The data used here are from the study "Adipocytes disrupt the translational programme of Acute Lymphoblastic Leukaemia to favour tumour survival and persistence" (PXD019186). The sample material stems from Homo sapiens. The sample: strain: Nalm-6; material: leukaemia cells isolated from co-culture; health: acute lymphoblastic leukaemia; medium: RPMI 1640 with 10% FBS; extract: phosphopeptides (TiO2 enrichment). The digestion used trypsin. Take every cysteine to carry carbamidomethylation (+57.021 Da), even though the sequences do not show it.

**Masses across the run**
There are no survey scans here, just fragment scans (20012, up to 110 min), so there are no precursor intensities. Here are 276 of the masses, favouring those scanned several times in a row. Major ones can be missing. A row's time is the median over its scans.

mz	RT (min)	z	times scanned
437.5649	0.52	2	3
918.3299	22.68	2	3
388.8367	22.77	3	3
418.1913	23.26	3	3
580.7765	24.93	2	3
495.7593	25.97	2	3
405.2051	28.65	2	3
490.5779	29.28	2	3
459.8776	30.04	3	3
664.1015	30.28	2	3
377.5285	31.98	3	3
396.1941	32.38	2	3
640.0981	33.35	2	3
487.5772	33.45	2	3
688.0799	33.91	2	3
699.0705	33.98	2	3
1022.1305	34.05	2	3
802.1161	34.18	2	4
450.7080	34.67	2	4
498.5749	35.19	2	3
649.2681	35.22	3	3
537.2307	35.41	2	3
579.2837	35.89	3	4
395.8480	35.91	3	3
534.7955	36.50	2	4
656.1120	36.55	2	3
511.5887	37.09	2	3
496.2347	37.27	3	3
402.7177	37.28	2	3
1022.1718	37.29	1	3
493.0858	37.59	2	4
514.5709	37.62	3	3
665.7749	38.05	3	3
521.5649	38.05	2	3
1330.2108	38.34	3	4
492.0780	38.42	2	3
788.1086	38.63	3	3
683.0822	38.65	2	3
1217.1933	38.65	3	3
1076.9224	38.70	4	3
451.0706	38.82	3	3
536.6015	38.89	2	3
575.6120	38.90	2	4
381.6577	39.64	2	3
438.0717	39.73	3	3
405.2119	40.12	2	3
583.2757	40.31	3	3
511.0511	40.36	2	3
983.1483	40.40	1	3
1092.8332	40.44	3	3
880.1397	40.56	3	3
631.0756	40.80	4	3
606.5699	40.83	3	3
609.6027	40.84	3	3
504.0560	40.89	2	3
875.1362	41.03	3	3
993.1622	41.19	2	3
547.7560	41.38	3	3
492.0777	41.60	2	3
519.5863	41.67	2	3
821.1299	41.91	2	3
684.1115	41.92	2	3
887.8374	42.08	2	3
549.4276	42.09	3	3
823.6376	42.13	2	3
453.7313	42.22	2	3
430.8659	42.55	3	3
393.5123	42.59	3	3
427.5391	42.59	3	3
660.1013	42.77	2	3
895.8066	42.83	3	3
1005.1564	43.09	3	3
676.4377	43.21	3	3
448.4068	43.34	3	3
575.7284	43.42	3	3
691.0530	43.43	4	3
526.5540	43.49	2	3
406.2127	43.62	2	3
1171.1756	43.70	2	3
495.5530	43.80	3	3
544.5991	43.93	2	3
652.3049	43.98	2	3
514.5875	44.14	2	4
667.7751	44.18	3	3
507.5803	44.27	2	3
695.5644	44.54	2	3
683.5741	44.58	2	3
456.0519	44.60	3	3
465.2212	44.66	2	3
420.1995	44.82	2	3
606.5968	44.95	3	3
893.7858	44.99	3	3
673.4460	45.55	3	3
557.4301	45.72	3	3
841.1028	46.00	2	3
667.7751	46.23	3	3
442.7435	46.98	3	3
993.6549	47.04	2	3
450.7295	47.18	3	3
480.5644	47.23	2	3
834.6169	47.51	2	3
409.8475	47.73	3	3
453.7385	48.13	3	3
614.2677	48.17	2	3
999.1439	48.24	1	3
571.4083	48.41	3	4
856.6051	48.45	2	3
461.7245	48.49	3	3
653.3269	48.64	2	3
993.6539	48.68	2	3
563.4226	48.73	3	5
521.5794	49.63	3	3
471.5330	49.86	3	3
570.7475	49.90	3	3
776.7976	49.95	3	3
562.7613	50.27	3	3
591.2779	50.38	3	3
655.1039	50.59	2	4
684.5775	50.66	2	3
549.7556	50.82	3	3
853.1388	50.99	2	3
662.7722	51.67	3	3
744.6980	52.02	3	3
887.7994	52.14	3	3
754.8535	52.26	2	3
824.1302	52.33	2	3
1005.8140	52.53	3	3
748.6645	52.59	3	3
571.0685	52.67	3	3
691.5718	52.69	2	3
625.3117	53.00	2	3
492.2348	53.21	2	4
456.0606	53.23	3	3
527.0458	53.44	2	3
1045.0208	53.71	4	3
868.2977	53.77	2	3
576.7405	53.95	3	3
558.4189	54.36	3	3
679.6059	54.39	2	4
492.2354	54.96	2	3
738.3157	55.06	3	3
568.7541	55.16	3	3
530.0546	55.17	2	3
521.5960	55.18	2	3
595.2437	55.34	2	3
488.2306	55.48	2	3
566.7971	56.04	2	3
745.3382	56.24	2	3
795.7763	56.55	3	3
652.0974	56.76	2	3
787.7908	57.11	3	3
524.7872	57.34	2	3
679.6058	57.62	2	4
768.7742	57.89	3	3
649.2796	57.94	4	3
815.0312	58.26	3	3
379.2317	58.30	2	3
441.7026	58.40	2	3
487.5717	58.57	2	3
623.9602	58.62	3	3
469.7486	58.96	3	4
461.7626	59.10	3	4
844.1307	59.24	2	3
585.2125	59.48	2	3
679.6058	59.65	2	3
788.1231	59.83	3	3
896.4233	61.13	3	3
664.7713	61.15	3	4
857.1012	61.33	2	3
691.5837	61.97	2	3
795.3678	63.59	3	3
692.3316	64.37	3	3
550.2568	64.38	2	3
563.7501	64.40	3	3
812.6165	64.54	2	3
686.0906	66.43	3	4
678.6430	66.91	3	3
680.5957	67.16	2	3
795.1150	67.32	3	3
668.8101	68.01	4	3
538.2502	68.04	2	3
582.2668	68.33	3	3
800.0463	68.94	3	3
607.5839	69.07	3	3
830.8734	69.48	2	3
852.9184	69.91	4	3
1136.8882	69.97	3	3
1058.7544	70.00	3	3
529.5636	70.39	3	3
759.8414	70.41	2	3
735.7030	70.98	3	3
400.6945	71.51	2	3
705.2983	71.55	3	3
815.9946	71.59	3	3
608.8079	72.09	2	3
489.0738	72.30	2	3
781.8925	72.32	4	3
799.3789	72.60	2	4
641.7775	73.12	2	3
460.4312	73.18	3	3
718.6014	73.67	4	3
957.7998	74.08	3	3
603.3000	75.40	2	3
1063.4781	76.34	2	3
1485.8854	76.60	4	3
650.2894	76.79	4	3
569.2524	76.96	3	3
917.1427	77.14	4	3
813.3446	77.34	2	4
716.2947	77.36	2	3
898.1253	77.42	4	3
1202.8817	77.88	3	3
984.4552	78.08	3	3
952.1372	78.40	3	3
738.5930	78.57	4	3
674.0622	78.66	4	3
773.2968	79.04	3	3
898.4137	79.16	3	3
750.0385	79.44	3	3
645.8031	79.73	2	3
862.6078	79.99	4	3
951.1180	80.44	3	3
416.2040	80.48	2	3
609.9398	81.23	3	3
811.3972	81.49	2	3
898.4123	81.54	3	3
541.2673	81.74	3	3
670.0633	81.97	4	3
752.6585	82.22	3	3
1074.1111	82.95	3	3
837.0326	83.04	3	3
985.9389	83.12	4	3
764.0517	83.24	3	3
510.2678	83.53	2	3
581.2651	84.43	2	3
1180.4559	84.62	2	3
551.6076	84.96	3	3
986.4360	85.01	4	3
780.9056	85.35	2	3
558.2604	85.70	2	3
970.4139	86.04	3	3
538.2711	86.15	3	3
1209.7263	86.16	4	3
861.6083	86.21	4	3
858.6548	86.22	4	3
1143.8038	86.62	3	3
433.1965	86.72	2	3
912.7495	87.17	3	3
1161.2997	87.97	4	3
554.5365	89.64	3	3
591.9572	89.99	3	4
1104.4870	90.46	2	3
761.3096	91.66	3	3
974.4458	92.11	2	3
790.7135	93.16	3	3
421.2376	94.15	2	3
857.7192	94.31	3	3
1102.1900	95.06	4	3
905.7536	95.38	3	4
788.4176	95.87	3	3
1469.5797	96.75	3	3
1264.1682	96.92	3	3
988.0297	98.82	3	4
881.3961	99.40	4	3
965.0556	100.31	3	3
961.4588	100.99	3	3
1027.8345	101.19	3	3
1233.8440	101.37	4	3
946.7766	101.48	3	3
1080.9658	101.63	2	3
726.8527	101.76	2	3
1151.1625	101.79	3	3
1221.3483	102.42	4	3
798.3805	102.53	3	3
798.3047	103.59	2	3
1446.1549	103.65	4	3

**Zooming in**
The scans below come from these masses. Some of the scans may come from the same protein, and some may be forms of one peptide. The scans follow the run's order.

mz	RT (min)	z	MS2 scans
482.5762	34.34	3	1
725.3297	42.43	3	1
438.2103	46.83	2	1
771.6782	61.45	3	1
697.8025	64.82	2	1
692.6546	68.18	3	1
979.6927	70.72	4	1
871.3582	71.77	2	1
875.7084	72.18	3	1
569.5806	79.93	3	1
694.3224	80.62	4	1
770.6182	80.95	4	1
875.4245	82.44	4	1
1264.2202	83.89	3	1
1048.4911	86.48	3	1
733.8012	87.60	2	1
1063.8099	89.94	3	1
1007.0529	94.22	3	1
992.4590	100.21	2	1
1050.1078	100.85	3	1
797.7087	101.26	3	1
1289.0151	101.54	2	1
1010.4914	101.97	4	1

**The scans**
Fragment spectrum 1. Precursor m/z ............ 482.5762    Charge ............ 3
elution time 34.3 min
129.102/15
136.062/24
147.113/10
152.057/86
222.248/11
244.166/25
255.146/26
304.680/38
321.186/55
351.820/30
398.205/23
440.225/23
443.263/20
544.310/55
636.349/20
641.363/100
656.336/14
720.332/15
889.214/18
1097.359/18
Top hit: KQNS[Phospho]PVAPTAQPK
Confidence: 99%
Protein: Coiled-coil and C2 domain-containing protein 1A (CC2D1A, Q6P1N0)
Assignments:
  641.363 y6
  321.186 y6^2
  544.310 y5
  244.166 y2
  440.225 b4-H3PO4
  398.205 int PTAQ
  636.349 b6-H3PO4
  443.263 y4
  129.102 y1-H2O
  147.113 y1

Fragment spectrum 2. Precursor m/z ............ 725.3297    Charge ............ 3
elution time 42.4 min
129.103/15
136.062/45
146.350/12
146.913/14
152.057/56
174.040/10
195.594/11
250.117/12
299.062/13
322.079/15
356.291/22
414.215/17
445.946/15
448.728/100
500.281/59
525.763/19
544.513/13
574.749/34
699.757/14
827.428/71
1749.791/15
Top hit: unassigned

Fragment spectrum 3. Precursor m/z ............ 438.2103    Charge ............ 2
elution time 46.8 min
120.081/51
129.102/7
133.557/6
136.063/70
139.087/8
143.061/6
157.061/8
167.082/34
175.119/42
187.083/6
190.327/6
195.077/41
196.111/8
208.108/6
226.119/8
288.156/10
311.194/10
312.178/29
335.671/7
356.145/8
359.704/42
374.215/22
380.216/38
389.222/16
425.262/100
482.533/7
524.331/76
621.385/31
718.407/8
Top hit: SS[Phospho]PVLHR
Confidence: 70%
Close rivals: S[Phospho]SPVLHR [30%]
Positional isomers that this scan does not fully resolve.
Protein: Drebrin (DBN1, Q16643)
Assignments, taking the likeliest candidate:
  425.262 y3
  524.331 y4
  175.119 y1
  621.385 y5
  312.178 y2
  389.222 p-H3PO4^2
  311.194 y5^2
  157.061 b2-H3PO4

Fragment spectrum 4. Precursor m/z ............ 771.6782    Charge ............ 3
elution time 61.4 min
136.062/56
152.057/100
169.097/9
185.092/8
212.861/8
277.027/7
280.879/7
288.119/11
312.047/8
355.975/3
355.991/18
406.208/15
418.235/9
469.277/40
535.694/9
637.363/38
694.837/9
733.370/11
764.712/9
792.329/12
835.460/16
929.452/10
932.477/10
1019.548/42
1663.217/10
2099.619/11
Top hit: ESAAPAS[Phospho]PAPS[Phospho]PAPSPTPAPPQK
Confidence: 50%
Close rivals: ES[Phospho]AAPASPAPS[Phospho]PAPSPTPAPPQK [5%]; another sequence or form [45%]
Positional isomers that this scan does not fully resolve.
Protein: MAP7 domain-containing protein 1 (MAP7D1, Q3KQU3), if the peptide is right
Assignments, taking the likeliest candidate:
  1019.548 y10
  469.277 y4
  637.363 y6
  835.460 y8
  288.119 b3
  418.235 y8^2

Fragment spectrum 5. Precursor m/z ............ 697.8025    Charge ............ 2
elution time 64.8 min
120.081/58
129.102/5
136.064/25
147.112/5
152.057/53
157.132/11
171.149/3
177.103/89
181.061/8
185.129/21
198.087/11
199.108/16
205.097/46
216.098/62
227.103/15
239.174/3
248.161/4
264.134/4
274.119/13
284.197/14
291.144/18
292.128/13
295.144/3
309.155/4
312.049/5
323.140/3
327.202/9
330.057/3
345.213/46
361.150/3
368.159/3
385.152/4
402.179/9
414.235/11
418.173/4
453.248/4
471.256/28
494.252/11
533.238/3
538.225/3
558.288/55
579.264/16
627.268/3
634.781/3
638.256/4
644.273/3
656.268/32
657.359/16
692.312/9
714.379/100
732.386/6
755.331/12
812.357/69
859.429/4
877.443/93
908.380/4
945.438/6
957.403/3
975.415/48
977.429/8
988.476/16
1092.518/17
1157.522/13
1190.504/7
Top hit: GFSQYGVSGS[Phospho]PTK
Confidence: 98%
Protein: GATOR2 complex protein MIOS (MIOS, Q9NXC5)
Assignments:
  714.379 y8-H3PO4
  877.443 y9-H3PO4
  177.103 a2
  812.357 y8
  216.098 int SQ
  120.081 imm F
  558.288 y6-H3PO4
  975.415 y9
  345.213 y3
  205.097 b2
  656.268 y6
  471.256 y5-H3PO4
  1092.518 y11-H3PO4
  199.108 int PT
  657.359 y7-H3PO4
  274.119 b3-H2O
  292.128 b3
  755.331 y7
  198.087 int SQ-H2O
  414.235 y4-H3PO4
  402.179 b4-H2O
  327.202 y3-H2O
  1190.504 y11
  147.112 y1
  129.102 y1-H2O
  264.134 a3
  248.161 y2
  638.256 y6-H2O
  957.403 y9-H2O

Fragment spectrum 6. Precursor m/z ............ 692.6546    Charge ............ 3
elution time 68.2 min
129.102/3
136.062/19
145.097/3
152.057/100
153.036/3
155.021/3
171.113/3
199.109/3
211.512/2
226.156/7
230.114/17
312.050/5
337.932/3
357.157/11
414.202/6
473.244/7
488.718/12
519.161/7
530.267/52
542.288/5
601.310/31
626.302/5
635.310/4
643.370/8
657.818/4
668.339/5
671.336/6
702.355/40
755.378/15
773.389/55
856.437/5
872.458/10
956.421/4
Top hit: NGS[Phospho]PTPAGSLGGGAVATAGGPGSR
Confidence: 60%
Close rivals: NGSPT[Phospho]PAGSLGGGAVATAGGPGSR [25%]; another sequence or form [15%]
Positional isomers that this scan does not fully resolve.
Protein: Protein FAM117B (FAM117B, Q6P1L5)
Assignments, taking the likeliest candidate:
  773.389 y9
  530.267 y6
  702.355 y8
  601.310 y7
  230.114 int TAG
  755.378 y9-H2O
  872.458 y10
  519.161 b5-H2O
  473.244 y5
  199.109 int PT
  171.113 int LG

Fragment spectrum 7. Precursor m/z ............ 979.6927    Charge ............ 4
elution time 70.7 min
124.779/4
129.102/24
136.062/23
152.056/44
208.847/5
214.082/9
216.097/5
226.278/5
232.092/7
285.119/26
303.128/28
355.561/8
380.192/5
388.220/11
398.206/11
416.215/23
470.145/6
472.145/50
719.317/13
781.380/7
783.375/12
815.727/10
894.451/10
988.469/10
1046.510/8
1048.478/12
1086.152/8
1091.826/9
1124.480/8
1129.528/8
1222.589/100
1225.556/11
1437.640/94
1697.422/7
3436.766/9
Top hit: SGSALLQS[Phospho]QSSTEDPKDEPAELKPDSEDLSSQSSASK
Confidence: 25%
Close rivals: SGSALLQSQSST[Phospho]EDPKDEPAELKPDSEDLSSQSSASK [25%]; SGSALLQSQS[Phospho]STEDPKDEPAELKPDSEDLSSQSSASK [20%]; SGSALLQSQSS[Phospho]TEDPKDEPAELKPDSEDLSSQSSASK [20%]
Positional isomers that this scan does not fully resolve.
Protein: E3 ubiquitin-protein ligase BRE1A (RNF20, Q5VTR2)
Assignments, taking the likeliest candidate:
  1437.640 y14
  303.128 b4
  285.119 b4-H2O
  129.102 y1-H2O
  416.215 b5
  719.317 y14^2
  783.375 y15^2
  388.220 a5
  1225.556 y12
  398.206 b5-H2O
  988.469 y19^2
  894.451 y9
  815.727 y23^3
  214.082 b3-H2O
  1129.528 b12-H3PO4
  781.380 y8
  232.092 b3
  216.097 int QS

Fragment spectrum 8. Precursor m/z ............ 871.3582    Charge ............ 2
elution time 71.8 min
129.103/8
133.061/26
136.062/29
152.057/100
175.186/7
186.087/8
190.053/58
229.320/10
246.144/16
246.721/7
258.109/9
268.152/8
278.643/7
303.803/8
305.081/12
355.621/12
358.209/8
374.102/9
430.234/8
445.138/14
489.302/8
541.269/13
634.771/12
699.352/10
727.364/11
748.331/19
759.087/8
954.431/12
Top hit: [Acetyl]-M[Oxidation]DSAGQDINLNS[Phospho]PNK
Confidence: 80%
Close rivals: [Acetyl]-M[Oxidation]DS[Phospho]AGQDINLNSPNK [5%]
Positional isomers that this scan does not fully resolve.
Protein: Isoform 2 of Tumor protein D54 (TPD52L2, O43399-2) (or a close relative)
Assignments, taking the likeliest candidate:
  190.053 b1
  445.138 b4-H2O
  541.269 y5-H3PO4
  305.081 b2
  374.102 b3-H2O
  358.209 y3
  129.103 y1-H2O

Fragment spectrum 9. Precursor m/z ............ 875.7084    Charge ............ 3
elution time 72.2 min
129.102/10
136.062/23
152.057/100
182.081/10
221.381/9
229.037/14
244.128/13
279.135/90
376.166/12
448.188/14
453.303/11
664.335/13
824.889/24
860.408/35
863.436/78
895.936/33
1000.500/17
Top hit: TQS[Phospho]S[Phospho]ASLAASYAAQQHPQAAASYR
Confidence: 15%
Close rivals: T[Phospho]QSS[Phospho]ASLAASYAAQQHPQAAASYR [15%]; T[Phospho]QSSAS[Phospho]LAASYAAQQHPQAAASYR [15%]; T[Phospho]QS[Phospho]SASLAASYAAQQHPQAAASYR [15%]; another sequence or form [40%]
Positional isomers that this scan does not fully resolve.
Protein: RNA-binding protein 14 (RBM14, Q96PK6), if the peptide is right
Assignments, taking the likeliest candidate:
  863.436 y8
  860.408 y16^2
  895.936 y17^2
  824.889 y15^2
  1000.500 y9
  664.335 y12^2

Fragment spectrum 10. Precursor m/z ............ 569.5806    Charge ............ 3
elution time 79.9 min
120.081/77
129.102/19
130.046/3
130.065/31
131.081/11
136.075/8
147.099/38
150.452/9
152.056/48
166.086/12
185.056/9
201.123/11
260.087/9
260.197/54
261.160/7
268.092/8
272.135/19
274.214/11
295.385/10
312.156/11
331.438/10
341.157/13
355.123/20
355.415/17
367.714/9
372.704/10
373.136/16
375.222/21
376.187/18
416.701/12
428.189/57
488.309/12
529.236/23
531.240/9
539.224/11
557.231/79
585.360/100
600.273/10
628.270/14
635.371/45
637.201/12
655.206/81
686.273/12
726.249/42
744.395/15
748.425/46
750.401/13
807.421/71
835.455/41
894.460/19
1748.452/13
Top hit: RN[Deamidated]SSEAS[Phospho]SGDFLDLK
Confidence: 90%
Protein: Jupiter microtubule associated homolog 1 (JPT1, Q9UK76)
Assignments:
  557.231 b5-H2O
  120.081 imm F
  807.421 y7
  428.189 b4-H2O
  260.197 y2
  635.371 y5
  375.222 y3
  894.460 y8
  129.102 y1-H2O
  272.135 b2
  376.187 int DFL
  628.270 b6-H2O
  341.157 b3-H2O
  750.401 y6
  488.309 y4
  260.087 int SGD

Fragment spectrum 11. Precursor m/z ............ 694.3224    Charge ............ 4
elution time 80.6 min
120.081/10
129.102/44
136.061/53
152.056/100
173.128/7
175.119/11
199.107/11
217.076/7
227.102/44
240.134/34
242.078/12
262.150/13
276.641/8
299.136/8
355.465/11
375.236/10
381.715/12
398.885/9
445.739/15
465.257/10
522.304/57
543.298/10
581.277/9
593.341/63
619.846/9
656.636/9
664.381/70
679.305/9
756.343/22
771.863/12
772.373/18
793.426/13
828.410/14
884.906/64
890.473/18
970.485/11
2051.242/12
Top hit: EKPELS[Phospho]EPSHLNGPSSDPEAAFLSR
Confidence: 30%
Close rivals: EKPELSEPSHLNGPS[Phospho]SDPEAAFLSR [20%]; EKPELSEPSHLNGPSS[Phospho]DPEAAFLSR [20%]; EKPELSEPS[Phospho]HLNGPSSDPEAAFLSR [15%]
Positional isomers that this scan does not fully resolve.
Protein: Serine/threonine-protein kinase WNK1 (WNK1, Q9H4A3)
Assignments, taking the likeliest candidate:
  664.381 y6
  593.341 y5
  522.304 y4
  227.102 int PE
  240.134 b2-H2O
  890.473 y8
  772.373 y15-NH3^2
  445.739 y8^2
  793.426 y7
  262.150 y2
  175.119 y1
  199.107 int PE-CO
  375.236 y3
  120.081 imm F
  581.277 y11-H2O^2

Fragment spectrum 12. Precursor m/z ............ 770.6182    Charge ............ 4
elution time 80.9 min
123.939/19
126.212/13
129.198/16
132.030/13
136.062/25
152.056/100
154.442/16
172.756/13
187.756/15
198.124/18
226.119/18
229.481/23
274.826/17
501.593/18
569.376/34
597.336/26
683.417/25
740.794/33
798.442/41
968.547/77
Top hit: QPPGTQQSHSS[Phospho]PGEITSSPQGLDNPALLR
Confidence: 25%
Close rivals: QPPGTQQSHSSPGEITSS[Phospho]PQGLDNPALLR [15%]; QPPGTQQSHS[Phospho]SPGEITSSPQGLDNPALLR [5%]; QPPGTQQS[Phospho]HSSPGEITSSPQGLDNPALLR [5%]; another sequence or form [50%]
Positional isomers that this scan does not fully resolve.
Protein: Protein DDI1 homolog 2 (DDI2, Q5TDH0), if the peptide is right
Assignments, taking the likeliest candidate:
  968.547 y9
  798.442 y7
  569.376 y5
  740.794 b14-H2O^2
  597.336 y11^2
  683.417 y6
  226.119 b2
  198.124 a2

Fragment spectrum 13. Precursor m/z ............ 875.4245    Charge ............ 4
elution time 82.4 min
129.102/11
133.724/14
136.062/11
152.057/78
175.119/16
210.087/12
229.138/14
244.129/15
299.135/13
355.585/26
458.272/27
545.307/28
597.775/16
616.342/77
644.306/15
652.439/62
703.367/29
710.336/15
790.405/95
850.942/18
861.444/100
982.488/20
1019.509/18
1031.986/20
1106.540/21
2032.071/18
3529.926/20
Top hit: INKTS[Phospho]PVTASDPAGPSYAAATLQASSAASSASPVSR
Confidence: 65%
Close rivals: INKTSPVTAS[Phospho]DPAGPSYAAATLQASSAASSASPVSR [10%]; INKT[Phospho]SPVTASDPAGPSYAAATLQASSAASSASPVSR [10%]; INKTSPVT[Phospho]ASDPAGPSYAAATLQASSAASSASPVSR [5%]
Positional isomers that this scan does not fully resolve.
Protein: DNA repair protein XRCC1 (XRCC1, P18887)
Assignments, taking the likeliest candidate:
  861.444 y9
  790.405 y8
  616.342 y6
  703.367 y7
  545.307 y5
  458.272 y4
  1106.540 y12
  1031.986 b21-H2O^2
  1019.509 y11
  850.942 p-H3PO4^4
  597.775 b11^2
  175.119 y1
  244.129 int AAT
  710.336 b14^2
  229.138 b4^2

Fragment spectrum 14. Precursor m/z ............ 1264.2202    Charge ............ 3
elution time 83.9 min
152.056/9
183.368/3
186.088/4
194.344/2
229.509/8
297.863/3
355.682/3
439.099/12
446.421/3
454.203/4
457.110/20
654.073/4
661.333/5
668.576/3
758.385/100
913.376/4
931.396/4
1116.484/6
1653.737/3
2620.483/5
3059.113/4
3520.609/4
Top hit: GQPGNAYDGAGQPSAAYLSM[Oxidation]SQGAVANANST[Phospho]PPPYER
Confidence: 20%
Close rivals: GQPGNAYDGAGQPSAAYLSM[Oxidation]SQGAVANANS[Phospho]TPPPYER [15%]; GQPGNAYDGAGQPSAAY[Phospho]LSM[Oxidation]SQGAVANANSTPPPYER [5%]; GQPGNAYDGAGQPSAAYLSM[Oxidation]S[Phospho]QGAVANANSTPPPYER [5%]; another sequence or form [55%]
Positional isomers that this scan does not fully resolve.
Protein: RNA-binding protein 14 (RBM14, Q96PK6), if the peptide is right
Assignments, taking the likeliest candidate:
  758.385 y6
  1116.484 b12
  661.333 y5
  931.396 b10
  913.376 b10-H2O
  454.203 b5
  186.088 b2

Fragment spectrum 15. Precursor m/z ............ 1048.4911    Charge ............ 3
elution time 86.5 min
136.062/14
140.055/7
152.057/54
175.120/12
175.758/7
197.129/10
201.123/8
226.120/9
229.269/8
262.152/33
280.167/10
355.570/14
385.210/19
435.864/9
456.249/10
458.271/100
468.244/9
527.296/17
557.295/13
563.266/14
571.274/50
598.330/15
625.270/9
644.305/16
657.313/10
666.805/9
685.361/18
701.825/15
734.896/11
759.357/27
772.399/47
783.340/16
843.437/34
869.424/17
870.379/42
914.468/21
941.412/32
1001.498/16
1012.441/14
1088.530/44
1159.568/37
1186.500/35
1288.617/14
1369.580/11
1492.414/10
Top hit: TSPVTASDPAGPSYAAATLQASSAASSAS[Phospho]PVSR
Confidence: 99%
Protein: DNA repair protein XRCC1 (XRCC1, P18887)
Assignments:
  458.271 y4
  571.274 int PVTASD
  772.399 y8-H3PO4
  1088.530 y12-H3PO4
  870.379 y8
  1159.568 y13-H3PO4
  1186.500 y12
  843.437 y9-H3PO4
  262.152 y2
  941.412 y9
  759.357 b8
  914.468 y10-H3PO4
  385.210 b4
  685.361 y7-H3PO4
  527.296 y5-H3PO4
  1001.498 y11-H3PO4
  783.340 y7
  598.330 y6-H3PO4
  1012.441 y10
  557.295 b6
  175.120 y1
  197.129 int PV
  456.249 int PVTAS
  625.270 y5
  226.120 int PAG
  468.244 b5-H2O
  201.123 int VT

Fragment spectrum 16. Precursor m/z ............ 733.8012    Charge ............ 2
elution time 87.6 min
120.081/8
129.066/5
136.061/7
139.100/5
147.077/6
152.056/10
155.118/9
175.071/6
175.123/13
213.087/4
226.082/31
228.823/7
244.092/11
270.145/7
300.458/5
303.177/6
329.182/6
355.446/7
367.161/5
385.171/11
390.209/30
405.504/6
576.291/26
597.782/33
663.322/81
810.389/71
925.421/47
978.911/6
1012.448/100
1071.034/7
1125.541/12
Top hit: SSS[Phospho]LSDFSWSQR
Confidence: 95%
Protein: Cytohesin-interacting protein (CYTIP, O60759)
Assignments:
  1012.448 y8
  663.322 y5
  810.389 y6
  925.421 y7
  597.782 y10-H3PO4^2
  390.209 y3
  576.291 y4
  1125.541 y9
  244.092 b3-H3PO4
  120.081 imm F
  303.177 y2
  175.071 b2
  147.077 a2

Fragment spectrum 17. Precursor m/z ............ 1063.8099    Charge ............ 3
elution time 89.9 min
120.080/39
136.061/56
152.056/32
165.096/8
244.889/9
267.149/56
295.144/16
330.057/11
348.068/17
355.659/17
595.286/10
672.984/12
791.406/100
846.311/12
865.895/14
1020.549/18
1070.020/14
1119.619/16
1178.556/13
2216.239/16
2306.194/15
Top hit: FFTTGSDSESESSLS[Phospho]GEELVTKPVGGNYGK
Confidence: 10%
Close rivals: FFTTGSDSESESS[Phospho]LSGEELVTKPVGGNYGK [10%]; FFTTGSDSESES[Phospho]SLSGEELVTKPVGGNYGK [10%]; FFTTGSDS[Phospho]ESESSLSGEELVTKPVGGNYGK [10%]; another sequence or form [60%]
Positional isomers that this scan does not fully resolve.
Protein: Eukaryotic translation initiation factor 3 subunit C-like protein (EIF3CL, B5ME19) (or a close relative), if the peptide is right
Assignments, taking the likeliest candidate:
  791.406 y8
  267.149 a2
  120.080 imm F
  1020.549 y10
  295.144 b2
  1119.619 y11
  595.286 y6

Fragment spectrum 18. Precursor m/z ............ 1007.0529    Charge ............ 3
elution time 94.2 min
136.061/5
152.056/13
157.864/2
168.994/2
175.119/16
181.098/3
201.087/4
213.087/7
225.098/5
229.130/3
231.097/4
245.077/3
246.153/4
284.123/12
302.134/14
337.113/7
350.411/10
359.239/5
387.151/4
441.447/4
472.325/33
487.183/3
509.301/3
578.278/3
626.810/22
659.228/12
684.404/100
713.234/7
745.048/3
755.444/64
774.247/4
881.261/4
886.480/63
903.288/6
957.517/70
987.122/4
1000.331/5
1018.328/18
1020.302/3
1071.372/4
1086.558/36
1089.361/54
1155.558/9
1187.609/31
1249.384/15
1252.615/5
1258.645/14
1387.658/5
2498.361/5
Top hit: HSMMGDDEDACS[Phospho]DTEATEAMAPDILAR
Confidence: 60%
Close rivals: HSMMGDDEDACSDT[Phospho]EATEAMAPDILAR [40%]
Positional isomers that this scan does not fully resolve.
Protein: Protein phosphatase inhibitor 2 (PPP1R2, P41236)
Assignments, taking the likeliest candidate:
  684.404 y6
  957.517 y9
  755.444 y7
  886.480 y8
  1089.361 b10
  1086.558 y10
  472.325 y4
  1187.609 y11
  1018.328 b9
  175.119 y1
  1249.384 b11
  1258.645 y12
  302.134 int TEA
  284.123 int APD
  659.228 b6
  213.087 int PD
  903.288 b8
  225.098 b2
  359.239 y3
  231.097 int TE
  881.261 b15^2
  246.153 y2
  774.247 b7
  201.087 int EA
  487.183 b4
  245.077 int DE
  229.130 y2-NH3

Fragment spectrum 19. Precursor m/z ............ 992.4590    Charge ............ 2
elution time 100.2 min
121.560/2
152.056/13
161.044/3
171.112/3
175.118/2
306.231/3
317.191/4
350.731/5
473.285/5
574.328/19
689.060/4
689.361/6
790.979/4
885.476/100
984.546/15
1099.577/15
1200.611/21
Top hit: GLLS[Phospho]DSMTDVPVDTGVAAR
Confidence: 65%
Close rivals: GLLSDS[Phospho]MTDVPVDTGVAAR [35%]
Positional isomers that this scan does not fully resolve.
Protein: Isoform 2 of Tumor protein D54 (TPD52L2, O43399-2) (or a close relative)
Assignments, taking the likeliest candidate:
  885.476 y9
  1200.611 y12
  574.328 y6
  1099.577 y11
  984.546 y10
  689.361 y7
  473.285 y5
  317.191 y3
  171.112 b2
  175.118 y1

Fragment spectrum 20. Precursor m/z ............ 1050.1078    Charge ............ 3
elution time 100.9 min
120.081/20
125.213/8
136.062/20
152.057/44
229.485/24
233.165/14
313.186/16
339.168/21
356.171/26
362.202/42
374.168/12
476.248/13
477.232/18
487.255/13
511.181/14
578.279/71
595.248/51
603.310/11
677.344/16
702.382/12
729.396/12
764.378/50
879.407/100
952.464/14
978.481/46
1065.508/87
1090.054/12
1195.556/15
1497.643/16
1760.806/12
Top hit: LFS[Phospho]GTQISTIAESEDS[Phospho]QESVDSVTDSQK
Confidence: 20%
Close rivals: LFSGT[Phospho]QISTIAESEDS[Phospho]QESVDSVTDSQK [10%]; LFS[Phospho]GTQISTIAES[Phospho]EDSQESVDSVTDSQK [10%]; LFS[Phospho]GTQIS[Phospho]TIAESEDSQESVDSVTDSQK [10%]; another sequence or form [50%]
Positional isomers that this scan does not fully resolve.
Protein: Isoform 2 of Cyclic AMP-responsive element-binding protein 1 (CREB1, P16220-1) (or a close relative), if the peptide is right
Assignments, taking the likeliest candidate:
  879.407 y8
  1065.508 y10
  578.279 y5
  764.378 y7
  978.481 y9
  362.202 y3
  120.081 imm F
  477.232 y4
  677.344 y6
  233.165 a2
  729.396 b7-H3PO4

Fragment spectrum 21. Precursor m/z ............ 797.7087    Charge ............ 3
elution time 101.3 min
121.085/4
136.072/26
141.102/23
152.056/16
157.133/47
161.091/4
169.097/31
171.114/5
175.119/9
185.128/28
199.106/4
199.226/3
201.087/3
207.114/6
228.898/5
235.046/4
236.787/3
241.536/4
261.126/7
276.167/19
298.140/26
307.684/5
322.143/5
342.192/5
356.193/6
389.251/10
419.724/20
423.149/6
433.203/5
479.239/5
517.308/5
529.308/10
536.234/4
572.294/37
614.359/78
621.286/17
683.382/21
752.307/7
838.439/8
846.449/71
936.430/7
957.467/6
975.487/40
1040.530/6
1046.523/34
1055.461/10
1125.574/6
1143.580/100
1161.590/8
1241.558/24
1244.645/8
Top hit: AILGSYDSELTPAEYS[Phospho]PQLTR
Confidence: 99%
Protein: Mitotic spindle assembly checkpoint protein MAD1 (MAD1L1, Q9Y6D9)
Assignments:
  1143.580 y10-H3PO4
  614.359 y5
  846.449 y7-H3PO4
  157.133 a2
  975.487 y8-H3PO4
  572.294 y10-H3PO4^2
  1046.523 y9-H3PO4
  169.097 int PA
  185.128 b2
  298.140 int PAE
  1241.558 y10
  141.102 int PA-CO
  683.382 y6-H3PO4
  276.167 y2
  621.286 y10^2
  1055.461 y8-H2O
  389.251 y3
  175.119 y1
  936.430 b9
  423.149 int GSYD
  307.684 y5^2
  171.114 int LG
  517.308 y4
  342.192 y6-H3PO4^2
  199.106 int TP
  201.087 int AE

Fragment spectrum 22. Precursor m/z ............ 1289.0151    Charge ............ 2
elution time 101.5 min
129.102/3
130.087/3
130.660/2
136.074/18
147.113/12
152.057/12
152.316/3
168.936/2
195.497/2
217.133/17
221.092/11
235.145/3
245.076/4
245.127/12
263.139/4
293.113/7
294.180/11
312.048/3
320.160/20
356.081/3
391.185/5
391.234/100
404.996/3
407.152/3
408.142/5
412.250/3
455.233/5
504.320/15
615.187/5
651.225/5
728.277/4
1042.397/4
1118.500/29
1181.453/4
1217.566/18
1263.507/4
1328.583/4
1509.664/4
Top hit: YGVYEDENYEVGS[Phospho]DDEEIPFK
Confidence: 90%
Protein: E3 ubiquitin-protein ligase RNF113A (RNF113A, O15541)
Assignments:
  391.234 y3
  1118.500 y10-H3PO4
  320.160 b3
  136.074 imm Y
  1217.566 y11-H3PO4
  217.133 int PF-CO
  504.320 y4
  147.113 y1
  245.127 int PF
  221.092 b2
  294.180 y2
  293.113 int YE
  408.142 int YED
  263.139 int VY
  1509.664 y13-H3PO4
  245.076 int ED
  129.102 y1-H2O
  407.152 int ENY
  130.087 y1-NH3
  235.145 int VY-CO

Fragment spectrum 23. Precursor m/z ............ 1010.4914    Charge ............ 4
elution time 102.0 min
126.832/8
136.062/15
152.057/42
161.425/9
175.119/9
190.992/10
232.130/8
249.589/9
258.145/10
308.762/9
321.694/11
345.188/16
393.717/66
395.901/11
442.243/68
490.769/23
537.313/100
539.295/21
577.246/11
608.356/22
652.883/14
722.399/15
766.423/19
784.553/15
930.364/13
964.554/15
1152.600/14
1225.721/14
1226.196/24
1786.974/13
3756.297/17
Top hit: GSPPRPPPPPPLLGTVSS[Phospho]PSSS[Phospho]PTHLWTGEVSAAPPPAR
Confidence: 25%
Close rivals: GSPPRPPPPPPLLGT[Phospho]VSSPSSS[Phospho]PTHLWTGEVSAAPPPAR [5%]; GSPPRPPPPPPLLGTVS[Phospho]SPSSS[Phospho]PTHLWTGEVSAAPPPAR [5%]; GSPPRPPPPPPLLGTVSS[Phospho]PSS[Phospho]SPTHLWTGEVSAAPPPAR [5%]; another sequence or form [60%]
Positional isomers that this scan does not fully resolve.
Protein: Protein FAM117B (FAM117B, Q6P1L5), if the peptide is right
Assignments, taking the likeliest candidate:
  537.313 y5
  442.243 b9^2
  393.717 b8^2
  490.769 b10^2
  608.356 y6
  539.295 b11^2
  766.423 y8
  345.188 b7^2
  1152.600 y12
  258.145 int GTV
  175.119 y1

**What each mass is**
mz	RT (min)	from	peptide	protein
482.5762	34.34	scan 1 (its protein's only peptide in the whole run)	KQNS[Phospho]PVAPTAQPK	CC2D1A (rests on one peptide)
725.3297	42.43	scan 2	no label	-
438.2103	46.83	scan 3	SS[Phospho]PVLHR (site uncertain)	DBN1
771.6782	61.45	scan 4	ESAAPAS[Phospho]PAPS[Phospho]PAPSPTPAPPQK (only a guess)	MAP7D1, if the peptide is right
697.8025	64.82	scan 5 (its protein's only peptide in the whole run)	GFSQYGVSGS[Phospho]PTK	MIOS (rests on one peptide)
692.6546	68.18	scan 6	NGS[Phospho]PTPAGSLGGGAVATAGGPGSR (site uncertain)	FAM117B
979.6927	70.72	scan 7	SGSALLQS[Phospho]QSSTEDPKDEPAELKPDSEDLSSQSSASK (site uncertain)	RNF20
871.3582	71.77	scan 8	[Acetyl]-M[Oxidation]DSAGQDINLNS[Phospho]PNK (site uncertain)	TPD52L2 (or a close relative)
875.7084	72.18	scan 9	TQS[Phospho]S[Phospho]ASLAASYAAQQHPQAAASYR (only a guess)	RBM14, if the peptide is right
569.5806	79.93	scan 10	RN[Deamidated]SSEAS[Phospho]SGDFLDLK	JPT1
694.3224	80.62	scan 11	EKPELS[Phospho]EPSHLNGPSSDPEAAFLSR (site uncertain)	WNK1
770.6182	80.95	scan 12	QPPGTQQSHSS[Phospho]PGEITSSPQGLDNPALLR (only a guess)	DDI2, if the peptide is right
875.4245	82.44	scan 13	INKTS[Phospho]PVTASDPAGPSYAAATLQASSAASSASPVSR (site uncertain)	XRCC1
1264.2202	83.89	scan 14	GQPGNAYDGAGQPSAAYLSM[Oxidation]SQGAVANANST[Phospho]PPPYER (only a guess)	RBM14, if the peptide is right
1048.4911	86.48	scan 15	TSPVTASDPAGPSYAAATLQASSAASSAS[Phospho]PVSR	XRCC1
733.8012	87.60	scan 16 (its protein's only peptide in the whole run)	SSS[Phospho]LSDFSWSQR	CYTIP (rests on one peptide)
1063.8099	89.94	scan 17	FFTTGSDSESESSLS[Phospho]GEELVTKPVGGNYGK (only a guess)	EIF3CL (or a close relative), if the peptide is right
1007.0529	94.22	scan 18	HSMMGDDEDACS[Phospho]DTEATEAMAPDILAR (site uncertain)	PPP1R2
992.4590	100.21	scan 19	GLLS[Phospho]DSMTDVPVDTGVAAR (site uncertain)	TPD52L2 (or a close relative)
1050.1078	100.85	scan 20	LFS[Phospho]GTQISTIAESEDS[Phospho]QESVDSVTDSQK (only a guess)	CREB1 (or a close relative), if the peptide is right
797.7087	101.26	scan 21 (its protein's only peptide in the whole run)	AILGSYDSELTPAEYS[Phospho]PQLTR	MAD1L1 (rests on one peptide)
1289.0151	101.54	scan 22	YGVYEDENYEVGS[Phospho]DDEEIPFK	RNF113A
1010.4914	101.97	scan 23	GSPPRPPPPPPLLGTVSS[Phospho]PSSS[Phospho]PTHLWTGEVSAAPPPAR (only a guess)	FAM117B, if the peptide is right

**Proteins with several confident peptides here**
- Scans 8 and 19: 2 peptides of Isoform 2 of Tumor protein D54 (TPD52L2, O43399-2). These scans cover residues 1-34 of its 186 residues. Each could also come from a close relative.
- Scans 13 and 15: 2 peptides of DNA repair protein XRCC1 (XRCC1, P18887). These scans cover residues 195-230 of its 633 residues.